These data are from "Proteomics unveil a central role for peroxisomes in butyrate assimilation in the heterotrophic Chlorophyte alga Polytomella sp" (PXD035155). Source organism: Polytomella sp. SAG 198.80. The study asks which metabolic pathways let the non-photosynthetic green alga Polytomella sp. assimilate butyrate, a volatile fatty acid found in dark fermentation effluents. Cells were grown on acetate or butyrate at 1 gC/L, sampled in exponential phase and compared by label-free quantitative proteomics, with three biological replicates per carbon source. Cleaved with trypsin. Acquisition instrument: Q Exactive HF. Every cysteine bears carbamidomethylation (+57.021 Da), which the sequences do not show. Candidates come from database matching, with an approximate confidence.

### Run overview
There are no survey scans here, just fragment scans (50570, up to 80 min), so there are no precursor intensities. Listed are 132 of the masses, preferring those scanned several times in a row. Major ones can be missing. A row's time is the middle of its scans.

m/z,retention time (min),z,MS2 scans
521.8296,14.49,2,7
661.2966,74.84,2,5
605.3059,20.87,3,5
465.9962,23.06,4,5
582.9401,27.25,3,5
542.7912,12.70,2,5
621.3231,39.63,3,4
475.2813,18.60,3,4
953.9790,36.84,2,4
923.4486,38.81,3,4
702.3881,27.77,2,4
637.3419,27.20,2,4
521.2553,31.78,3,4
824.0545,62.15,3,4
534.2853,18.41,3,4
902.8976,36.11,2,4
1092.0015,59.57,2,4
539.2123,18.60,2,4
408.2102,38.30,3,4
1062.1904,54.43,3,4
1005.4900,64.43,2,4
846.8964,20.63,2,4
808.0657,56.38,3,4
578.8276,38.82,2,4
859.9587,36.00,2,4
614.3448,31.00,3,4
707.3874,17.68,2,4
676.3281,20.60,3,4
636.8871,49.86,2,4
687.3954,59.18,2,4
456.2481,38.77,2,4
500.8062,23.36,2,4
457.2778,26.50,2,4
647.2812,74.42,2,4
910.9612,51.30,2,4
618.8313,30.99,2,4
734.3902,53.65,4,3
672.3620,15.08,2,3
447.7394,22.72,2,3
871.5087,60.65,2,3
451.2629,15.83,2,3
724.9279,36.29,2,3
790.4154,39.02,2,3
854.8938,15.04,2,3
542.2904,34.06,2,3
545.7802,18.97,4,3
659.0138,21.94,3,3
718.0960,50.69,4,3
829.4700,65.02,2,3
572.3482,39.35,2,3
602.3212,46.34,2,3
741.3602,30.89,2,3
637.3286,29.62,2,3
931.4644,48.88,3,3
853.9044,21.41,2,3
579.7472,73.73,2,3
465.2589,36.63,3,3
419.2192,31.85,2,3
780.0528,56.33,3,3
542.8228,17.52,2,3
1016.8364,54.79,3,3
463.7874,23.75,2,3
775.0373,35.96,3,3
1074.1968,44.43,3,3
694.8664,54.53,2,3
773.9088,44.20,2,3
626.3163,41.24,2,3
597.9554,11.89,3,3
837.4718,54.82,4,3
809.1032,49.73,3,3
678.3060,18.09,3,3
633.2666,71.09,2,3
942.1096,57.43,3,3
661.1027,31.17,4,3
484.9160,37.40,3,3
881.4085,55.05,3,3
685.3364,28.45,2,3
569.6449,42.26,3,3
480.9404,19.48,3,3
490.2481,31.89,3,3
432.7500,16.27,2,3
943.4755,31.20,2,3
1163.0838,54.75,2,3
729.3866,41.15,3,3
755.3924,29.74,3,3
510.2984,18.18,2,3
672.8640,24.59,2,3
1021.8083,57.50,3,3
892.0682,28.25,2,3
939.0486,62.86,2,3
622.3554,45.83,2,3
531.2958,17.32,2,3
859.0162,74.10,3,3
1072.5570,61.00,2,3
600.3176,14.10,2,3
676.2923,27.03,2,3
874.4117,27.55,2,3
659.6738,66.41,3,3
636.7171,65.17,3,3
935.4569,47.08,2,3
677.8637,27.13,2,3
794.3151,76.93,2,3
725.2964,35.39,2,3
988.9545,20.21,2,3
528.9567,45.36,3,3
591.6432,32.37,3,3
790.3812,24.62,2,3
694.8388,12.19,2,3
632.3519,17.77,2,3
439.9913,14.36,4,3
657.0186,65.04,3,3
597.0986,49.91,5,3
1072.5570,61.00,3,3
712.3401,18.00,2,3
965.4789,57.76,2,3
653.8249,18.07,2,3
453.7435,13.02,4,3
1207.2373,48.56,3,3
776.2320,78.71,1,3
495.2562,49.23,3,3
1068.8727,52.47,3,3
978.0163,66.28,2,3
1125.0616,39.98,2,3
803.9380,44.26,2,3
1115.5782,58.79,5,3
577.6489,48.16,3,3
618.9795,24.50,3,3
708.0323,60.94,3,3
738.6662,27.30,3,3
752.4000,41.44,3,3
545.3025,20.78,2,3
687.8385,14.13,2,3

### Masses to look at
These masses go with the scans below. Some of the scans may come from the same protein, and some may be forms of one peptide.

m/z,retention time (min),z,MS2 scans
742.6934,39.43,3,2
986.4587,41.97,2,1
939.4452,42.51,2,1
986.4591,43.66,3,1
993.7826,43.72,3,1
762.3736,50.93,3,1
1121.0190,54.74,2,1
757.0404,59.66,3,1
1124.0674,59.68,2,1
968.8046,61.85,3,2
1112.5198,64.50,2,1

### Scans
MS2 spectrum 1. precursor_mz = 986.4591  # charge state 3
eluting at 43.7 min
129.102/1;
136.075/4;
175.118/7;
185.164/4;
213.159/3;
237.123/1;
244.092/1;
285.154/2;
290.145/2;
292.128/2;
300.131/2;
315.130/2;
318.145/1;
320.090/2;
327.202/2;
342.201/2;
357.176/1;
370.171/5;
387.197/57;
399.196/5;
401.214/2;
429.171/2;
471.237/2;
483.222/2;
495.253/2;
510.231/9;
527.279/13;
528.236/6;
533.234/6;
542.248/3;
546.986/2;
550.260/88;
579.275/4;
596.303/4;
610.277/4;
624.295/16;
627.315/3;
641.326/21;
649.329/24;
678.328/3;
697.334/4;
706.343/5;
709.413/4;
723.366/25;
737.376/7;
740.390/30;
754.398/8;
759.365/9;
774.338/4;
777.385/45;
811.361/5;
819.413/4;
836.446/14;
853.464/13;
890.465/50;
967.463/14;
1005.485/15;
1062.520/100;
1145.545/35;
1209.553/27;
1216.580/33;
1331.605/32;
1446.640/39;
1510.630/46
Interpreted peaks: 175.118 y1 +R; 290.145 y2 +D; 387.197 y3 +P; 550.260 y4 +Y; 649.329 y5 +V; 777.385 y6 +Q; 890.465 y7 +I; 1005.485 y8 +D; 1062.520 y9 +G; 1209.553 y10 +M(ox); 1510.630 y13 +DDA; 213.159 b2 +VI; 342.201 b3 +E; 527.279 b5 +NA; 641.326 b6 +N; 740.390 b7 +V; 370.171 y3-NH3; 533.234 y4-NH3; 1446.640 y13-CH4SO; 624.295 b6-NH3; 723.366 b7-NH3; 836.446 b8-NH3; 185.164 a2; 244.092 internal EN; 285.154 internal ANV; 292.128 internal YQ; 300.131 internal NAN; 315.130 internal ENA; 320.090 internal M(ox)GD; 327.202 internal NVI; 357.176 internal IEN; 399.196 internal NANV; 429.171 internal ENAN; 136.075 immonium Y
Candidates:
- VIENANVIMATYQDDAM(ox)GDIQVYPDR - 0.99
Protein: Elongation factor Tu, chloroplastic (PPAR00522_LOCUS3207, A0A6U0UDS7, Polytomella parva)

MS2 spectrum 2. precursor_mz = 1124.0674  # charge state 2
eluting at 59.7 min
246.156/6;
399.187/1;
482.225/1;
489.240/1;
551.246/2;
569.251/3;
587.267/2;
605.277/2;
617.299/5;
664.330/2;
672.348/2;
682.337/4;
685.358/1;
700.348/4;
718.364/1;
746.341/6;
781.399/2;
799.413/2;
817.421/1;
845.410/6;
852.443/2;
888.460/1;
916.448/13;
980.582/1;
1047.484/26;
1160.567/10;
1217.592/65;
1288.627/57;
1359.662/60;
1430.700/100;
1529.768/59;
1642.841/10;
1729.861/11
Interpreted peaks: 246.156 y2 +AR; 489.240 y5 +AGD; 617.299 y6 +Q; 746.341 y7 +E; 845.410 y8 +V; 916.448 y9 +A; 1047.484 y10 +M; 1160.567 y11 +I; 1217.592 y12 +G; 1288.627 y13 +A; 1359.662 y14 +A; 1430.700 y15 +A; 1529.768 y16 +V; 1642.841 y17 +L; 605.277 b6; 718.364 b7 +L; 817.421 b8 +V; 888.460 b9 +A; 587.267 b6-H2O; 700.348 b7-H2O; 799.413 b8-H2O
Candidates:
- STLTDSLVAAAGIMAVEQAGDAR - 0.99
Protein: Elongation factor Tu, chloroplastic (PPAR00522_LOCUS3207, A0A6U0UDS7, Polytomella parva)

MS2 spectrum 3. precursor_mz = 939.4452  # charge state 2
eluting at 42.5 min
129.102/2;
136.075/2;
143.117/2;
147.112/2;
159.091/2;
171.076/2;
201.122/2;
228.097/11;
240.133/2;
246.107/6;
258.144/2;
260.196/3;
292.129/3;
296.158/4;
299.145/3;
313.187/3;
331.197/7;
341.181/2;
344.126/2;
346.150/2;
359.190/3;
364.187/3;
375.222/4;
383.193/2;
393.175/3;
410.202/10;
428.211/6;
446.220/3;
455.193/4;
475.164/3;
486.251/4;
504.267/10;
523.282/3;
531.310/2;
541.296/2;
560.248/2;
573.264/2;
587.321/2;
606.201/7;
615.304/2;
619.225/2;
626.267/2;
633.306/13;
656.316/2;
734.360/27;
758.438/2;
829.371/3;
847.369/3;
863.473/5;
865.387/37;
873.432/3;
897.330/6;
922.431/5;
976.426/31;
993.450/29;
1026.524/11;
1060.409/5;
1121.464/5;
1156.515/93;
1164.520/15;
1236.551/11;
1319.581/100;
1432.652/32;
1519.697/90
Interpreted peaks: 147.112 y1 +K; 260.196 y2 +L; 375.222 y3 +D; 504.267 y4 +E; 633.306 y5 +E; 734.360 y6 +T; 865.387 y7 +M; 993.450 y8 +Q; 1156.515 y9 +Y; 1319.581 y10 +Y; 1432.652 y11 +L; 1519.697 y12 +S; 246.107 b3 +STG; 359.190 b4 +I; 446.220 b5 +S; 129.102 y1-H2O; 486.251 y4-H2O; 976.426 y8-NH3; 171.076 b2-H2O; 228.097 b3-H2O; 341.181 b4-H2O; 428.211 b5-H2O; 541.296 b6-H2O; 331.197 a4; 201.122 internal IS; 240.133 internal GIS-H2O; 258.144 internal GIS; 292.129 internal YQ; 364.187 internal SLY; 455.193 internal YYQ; 475.164 internal TEED; 136.075 immonium Y
Candidates:
- STGISLYYQMTEEDLK - 0.99
Protein: Elongation factor Tu, chloroplastic (PPAR00522_LOCUS3207, A0A6U0UDS7, Polytomella parva)

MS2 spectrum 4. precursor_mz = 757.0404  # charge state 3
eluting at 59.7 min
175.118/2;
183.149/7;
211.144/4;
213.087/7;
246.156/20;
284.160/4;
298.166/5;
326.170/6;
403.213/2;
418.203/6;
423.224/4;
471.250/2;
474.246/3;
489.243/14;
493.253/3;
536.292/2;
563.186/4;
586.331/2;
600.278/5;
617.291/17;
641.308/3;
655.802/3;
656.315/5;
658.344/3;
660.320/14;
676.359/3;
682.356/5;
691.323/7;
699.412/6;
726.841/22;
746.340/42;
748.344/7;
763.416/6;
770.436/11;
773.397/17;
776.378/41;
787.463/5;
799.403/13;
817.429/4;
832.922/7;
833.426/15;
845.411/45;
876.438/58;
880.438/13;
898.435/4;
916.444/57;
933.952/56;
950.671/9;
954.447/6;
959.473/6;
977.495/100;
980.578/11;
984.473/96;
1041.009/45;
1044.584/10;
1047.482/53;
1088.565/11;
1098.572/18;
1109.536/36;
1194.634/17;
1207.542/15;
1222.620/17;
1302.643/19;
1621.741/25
Interpreted peaks: no assignments
Candidates: no peptide assigned

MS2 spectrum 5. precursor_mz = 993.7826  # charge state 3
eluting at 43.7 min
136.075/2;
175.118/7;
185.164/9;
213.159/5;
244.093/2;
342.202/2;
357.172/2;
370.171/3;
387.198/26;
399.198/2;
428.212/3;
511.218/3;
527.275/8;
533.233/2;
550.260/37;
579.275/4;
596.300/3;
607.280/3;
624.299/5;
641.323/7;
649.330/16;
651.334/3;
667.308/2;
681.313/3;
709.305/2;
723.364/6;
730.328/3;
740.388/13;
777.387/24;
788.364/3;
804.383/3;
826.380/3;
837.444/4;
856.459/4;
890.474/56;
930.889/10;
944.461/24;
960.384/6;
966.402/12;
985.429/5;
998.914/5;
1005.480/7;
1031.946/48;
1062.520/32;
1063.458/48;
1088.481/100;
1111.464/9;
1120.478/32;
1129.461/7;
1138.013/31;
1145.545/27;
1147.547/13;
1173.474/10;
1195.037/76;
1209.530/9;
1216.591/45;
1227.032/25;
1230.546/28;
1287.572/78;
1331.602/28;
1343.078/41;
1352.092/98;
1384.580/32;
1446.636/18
Against scan 1, this peptide measures about 21.97 Da heavier. Shared peaks include that scan's b7, y1, y3, y4, y5, y6, y7 and y9.
Interpreted peaks: 175.118 y1 +R; 387.198 y3 +PD; 550.260 y4 +Y; 649.330 y5 +V; 777.387 y6 +Q; 890.474 y7 +I; 1062.520 y9 +GD; 1120.478 y19++; 1227.032 y21++ +NV; 213.159 b2 +VI; 342.202 b3 +E; 527.275 b5 +NA; 641.323 b6 +N; 740.388 b7 +V; 370.171 y3-NH3; 533.233 y4-NH3; 1111.464 y19-H2O++; 624.299 b6-NH3; 723.364 b7-NH3; 185.164 a2; 399.198 internal NANV; 428.212 internal IENA; 136.075 immonium Y
Candidates:
- VIENANVIMATYQDDAMGDIQVYPDR plus a potassium ion in place of a proton (+37.956 Da), site not determined - 0.90
Protein: Elongation factor Tu, chloroplastic (PPAR00522_LOCUS3207, A0A6U0UDS7, Polytomella parva)

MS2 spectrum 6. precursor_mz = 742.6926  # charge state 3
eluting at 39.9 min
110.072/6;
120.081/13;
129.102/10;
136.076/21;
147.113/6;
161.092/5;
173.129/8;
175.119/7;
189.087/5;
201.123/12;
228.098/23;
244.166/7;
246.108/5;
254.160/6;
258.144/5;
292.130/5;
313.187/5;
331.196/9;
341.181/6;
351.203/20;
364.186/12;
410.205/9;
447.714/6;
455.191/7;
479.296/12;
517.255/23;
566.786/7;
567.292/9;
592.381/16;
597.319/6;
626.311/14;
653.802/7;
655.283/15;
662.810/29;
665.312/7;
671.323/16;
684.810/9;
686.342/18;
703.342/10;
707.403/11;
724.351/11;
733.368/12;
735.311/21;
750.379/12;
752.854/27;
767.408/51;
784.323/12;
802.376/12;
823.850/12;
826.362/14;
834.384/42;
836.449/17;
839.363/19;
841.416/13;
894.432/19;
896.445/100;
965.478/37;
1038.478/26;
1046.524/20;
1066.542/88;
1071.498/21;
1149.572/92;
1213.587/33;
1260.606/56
Against scan 3, the neutral mass is about 348.18 Da heavier. The peaks in common include that scan's b3 and y1. Moved by the same mass: scan 3's y7 to 1213.587 (y10 here).
Interpreted peaks: 147.113 y1 +K; 351.203 y3 +GF; 479.296 y4 +K; 592.381 y5 +L; 707.403 y6 +D; 836.449 y7 +E; 1066.542 y9 +TE; 1213.587 y10 +M(ox); 671.323 y11++ +Q; 752.854 y12++ +Y; 834.384 y13++ +Y; 189.087 b2 +ST; 246.108 b3 +G; 129.102 y1-H2O; 1149.572 y10-CH4SO; 662.810 y11-NH3++; 228.098 b3-H2O; 341.181 b4-H2O; 161.092 a2; 258.144 internal GIS; 364.186 internal SLY; 455.191 internal YYQ; 120.081 immonium F; 136.076 immonium Y
Candidates:
- STGISLYYQM(ox)TEEDLKGFK - 0.99
Protein: Elongation factor Tu, chloroplastic (PPAR00522_LOCUS3207, A0A6U0UDS7, Polytomella parva)

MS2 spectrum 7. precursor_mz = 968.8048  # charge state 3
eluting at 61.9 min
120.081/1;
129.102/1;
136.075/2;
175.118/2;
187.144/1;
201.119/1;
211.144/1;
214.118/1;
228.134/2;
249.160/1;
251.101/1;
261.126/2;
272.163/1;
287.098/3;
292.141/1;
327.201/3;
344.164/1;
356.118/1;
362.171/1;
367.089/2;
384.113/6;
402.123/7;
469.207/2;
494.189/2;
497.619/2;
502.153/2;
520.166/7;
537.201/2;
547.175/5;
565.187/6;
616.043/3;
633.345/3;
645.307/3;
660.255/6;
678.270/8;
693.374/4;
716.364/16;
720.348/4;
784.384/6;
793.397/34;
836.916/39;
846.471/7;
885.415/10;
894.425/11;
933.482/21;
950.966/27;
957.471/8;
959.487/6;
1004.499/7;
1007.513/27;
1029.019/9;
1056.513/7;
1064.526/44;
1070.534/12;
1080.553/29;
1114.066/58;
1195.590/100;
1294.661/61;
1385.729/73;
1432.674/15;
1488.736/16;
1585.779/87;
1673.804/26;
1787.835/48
Interpreted peaks: 175.118 y1 +R; 846.471 y8; 933.482 y9 +S; 1080.553 y10 +F; 1195.590 y11 +D; 1294.661 y12 +V; 716.364 y13++ +H; 1488.736 y14 +G; 1585.779 y15 +P; 793.397 y15++; 836.916 y16++ +S; 1787.835 y17 +D; 894.425 y17++; 950.966 y18++ +I; 1007.513 y19++ +L; 1064.526 y20++ +N; 1114.066 y21++ +V; 287.098 b3 +DGN; 402.123 b4 +D; 565.187 b5 +Y; 678.270 b6 +L; 784.384 y15-H2O++; 885.415 y17-H2O++; 384.113 b4-H2O; 547.175 b5-H2O; 660.255 b6-H2O; 214.118 internal VN; 228.134 internal NL; 292.141 internal PGH; 327.201 internal LVN; 362.171 internal VDF; 120.081 immonium F; 136.075 immonium Y
Candidates:
- DGNDYLVNLIDSPGHVDFSSEVTAALR - 0.99
Protein: Elongation factor Tu, chloroplastic (PPAR00522_LOCUS3207, A0A6U0UDS7, Polytomella parva)

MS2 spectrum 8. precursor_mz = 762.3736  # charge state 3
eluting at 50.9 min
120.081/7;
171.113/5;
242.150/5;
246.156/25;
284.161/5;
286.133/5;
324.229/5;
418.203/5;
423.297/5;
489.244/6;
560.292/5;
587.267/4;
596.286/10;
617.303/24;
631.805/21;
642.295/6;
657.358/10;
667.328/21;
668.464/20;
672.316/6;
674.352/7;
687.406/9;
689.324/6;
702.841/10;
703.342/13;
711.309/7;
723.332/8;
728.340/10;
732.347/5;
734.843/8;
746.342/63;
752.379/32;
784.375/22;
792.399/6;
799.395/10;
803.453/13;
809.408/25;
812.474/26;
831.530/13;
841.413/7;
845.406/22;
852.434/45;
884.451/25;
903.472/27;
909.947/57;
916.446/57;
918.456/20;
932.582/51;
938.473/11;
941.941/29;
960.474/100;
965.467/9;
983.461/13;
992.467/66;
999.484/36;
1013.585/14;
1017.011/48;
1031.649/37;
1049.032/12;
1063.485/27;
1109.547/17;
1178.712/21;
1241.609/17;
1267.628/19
Interpreted peaks: no assignments
Candidates: unidentified

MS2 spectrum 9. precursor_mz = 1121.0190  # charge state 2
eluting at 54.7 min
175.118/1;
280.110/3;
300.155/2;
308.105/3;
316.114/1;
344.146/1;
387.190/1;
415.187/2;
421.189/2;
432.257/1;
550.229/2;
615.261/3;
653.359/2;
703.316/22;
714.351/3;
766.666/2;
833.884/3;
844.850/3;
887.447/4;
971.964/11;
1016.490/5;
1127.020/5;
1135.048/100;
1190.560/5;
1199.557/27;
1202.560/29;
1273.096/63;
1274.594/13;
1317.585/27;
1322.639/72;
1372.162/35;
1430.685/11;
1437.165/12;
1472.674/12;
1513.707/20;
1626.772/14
Interpreted peaks: 175.118 y1 +R; 653.359 y5; 887.447 y7 +AY; 1016.490 y8 +E; 1202.560 y10 +GE; 1317.585 y11 +D; 1430.685 y12 +L; 308.105 b2 +CF; 421.189 b3 +L; 550.229 b4 +E; 1513.707 y13-CH4SO; 280.110 a2
Candidates:
- CFLELM(ox)LDGEEAYTTYLR via the M+1 peak - 0.99
Protein: Elongation factor Tu, chloroplastic (PPAR00522_LOCUS3207, A0A6U0UDS7, Polytomella parva)

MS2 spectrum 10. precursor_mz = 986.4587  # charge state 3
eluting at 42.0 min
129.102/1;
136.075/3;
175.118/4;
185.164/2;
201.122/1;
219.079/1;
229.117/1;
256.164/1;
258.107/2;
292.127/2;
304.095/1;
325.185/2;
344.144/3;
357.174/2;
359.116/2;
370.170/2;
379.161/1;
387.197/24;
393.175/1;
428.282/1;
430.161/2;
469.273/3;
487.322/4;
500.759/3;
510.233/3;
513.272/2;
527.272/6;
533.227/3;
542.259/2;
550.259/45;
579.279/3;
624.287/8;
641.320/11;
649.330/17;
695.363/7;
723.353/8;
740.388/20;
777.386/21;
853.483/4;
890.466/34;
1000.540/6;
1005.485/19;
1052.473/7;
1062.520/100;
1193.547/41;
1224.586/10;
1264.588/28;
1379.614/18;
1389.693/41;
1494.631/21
Same precursor as scan 1, but 2 min earlier. A modification may sit on another residue here, which would move the fragments between the two sites. Shared peaks include scan 1's y1, y3, y4, y5, y6, y7, y8 and y9.
Interpreted peaks: 175.118 y1 +R; 387.197 y3 +PD; 550.259 y4 +Y; 649.330 y5 +V; 777.386 y6 +Q; 890.466 y7 +I; 1005.485 y8 +D; 1062.520 y9 +G; 1193.547 y10 +M; 1264.588 y11 +A; 1379.614 y12 +D; 1494.631 y13 +D; 527.272 b5; 641.320 b6 +N; 740.388 b7 +V; 853.483 b8 +I; 370.170 y3-NH3; 533.227 y4-NH3; 624.287 b6-NH3; 723.353 b7-NH3; 185.164 a2; 201.122 internal DI-CO; 219.079 internal M(ox)A; 229.117 internal DI; 292.127 internal YQ; 304.095 internal MGD; 357.174 internal IEN; 359.116 internal QDD; 393.175 internal TYQ; 136.075 immonium Y
Candidates:
- VIENANVIM(ox)ATYQDDAMGDIQVYPDR - 0.99
Protein: Elongation factor Tu, chloroplastic (PPAR00522_LOCUS3207, A0A6U0UDS7, Polytomella parva)

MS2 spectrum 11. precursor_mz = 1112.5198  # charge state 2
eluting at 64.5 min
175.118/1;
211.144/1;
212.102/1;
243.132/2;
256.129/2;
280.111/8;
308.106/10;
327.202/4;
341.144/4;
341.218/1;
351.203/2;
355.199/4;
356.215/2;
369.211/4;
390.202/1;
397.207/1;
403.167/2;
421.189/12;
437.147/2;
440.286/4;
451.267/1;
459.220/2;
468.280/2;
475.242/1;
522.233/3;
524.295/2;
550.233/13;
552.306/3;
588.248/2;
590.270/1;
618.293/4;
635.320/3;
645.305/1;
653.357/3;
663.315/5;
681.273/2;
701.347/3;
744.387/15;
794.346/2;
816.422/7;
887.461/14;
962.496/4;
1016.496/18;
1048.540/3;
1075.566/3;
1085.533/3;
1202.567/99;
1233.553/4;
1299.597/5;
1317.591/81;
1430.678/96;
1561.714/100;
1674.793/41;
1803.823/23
Interpreted peaks: 175.118 y1 +R; 451.267 y3 +YL; 552.306 y4 +T; 653.357 y5 +T; 816.422 y6 +Y; 887.461 y7 +A; 1016.496 y8 +E; 1202.567 y10 +GE; 1317.591 y11 +D; 1430.678 y12 +L; 1561.714 y13 +M; 1674.793 y14 +L; 1803.823 y15 +E; 308.106 b2 +CF; 421.189 b3 +L; 550.233 b4 +E; 663.315 b5 +L; 794.346 b6 +M; 1299.597 y11-H2O; 645.305 b5-H2O; 280.111 a2; 522.233 a4; 635.320 a5; 243.132 internal LE; 356.215 internal LEL; 390.202 internal FLE
Candidates:
- CFLELMLDGEEAYTTYLR - 0.99
Protein: Elongation factor Tu, chloroplastic (PPAR00522_LOCUS3207, A0A6U0UDS7, Polytomella parva)

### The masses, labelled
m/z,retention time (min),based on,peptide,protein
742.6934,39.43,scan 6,STGISLYYQM(ox)TEEDLKGFK,"Elongation factor Tu, chloroplastic (A0A6U0UDS7)"
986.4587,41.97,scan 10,VIENANVIM(ox)ATYQDDAMGDIQVYPDR,"Elongation factor Tu, chloroplastic (A0A6U0UDS7)"
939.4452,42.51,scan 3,STGISLYYQMTEEDLK,"Elongation factor Tu, chloroplastic (A0A6U0UDS7)"
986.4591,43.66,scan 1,VIENANVIMATYQDDAM(ox)GDIQVYPDR,"Elongation factor Tu, chloroplastic (A0A6U0UDS7)"
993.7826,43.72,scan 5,"VIENANVIMATYQDDAMGDIQVYPDR, carrying a potassium ion in place of a proton (+37.956 Da) at an undetermined site","Elongation factor Tu, chloroplastic (A0A6U0UDS7)"
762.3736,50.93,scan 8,not assigned,-
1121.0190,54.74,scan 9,CFLELM(ox)LDGEEAYTTYLR via the M+1 peak,"Elongation factor Tu, chloroplastic (A0A6U0UDS7)"
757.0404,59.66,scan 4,not assigned,-
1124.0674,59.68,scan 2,STLTDSLVAAAGIMAVEQAGDAR,"Elongation factor Tu, chloroplastic (A0A6U0UDS7)"
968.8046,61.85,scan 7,DGNDYLVNLIDSPGHVDFSSEVTAALR,"Elongation factor Tu, chloroplastic (A0A6U0UDS7)"
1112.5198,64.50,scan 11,CFLELMLDGEEAYTTYLR,"Elongation factor Tu, chloroplastic (A0A6U0UDS7)"

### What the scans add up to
- Scans 1, 2, 3, 5, 6, 7, 9, 10 and 11: 6 peptides of Elongation factor Tu, chloroplastic (PPAR00522_LOCUS3207, A0A6U0UDS7, Polytomella parva). These scans cover residues 33-55, 72-90, 94-120 and 163-206 of its 845 residues.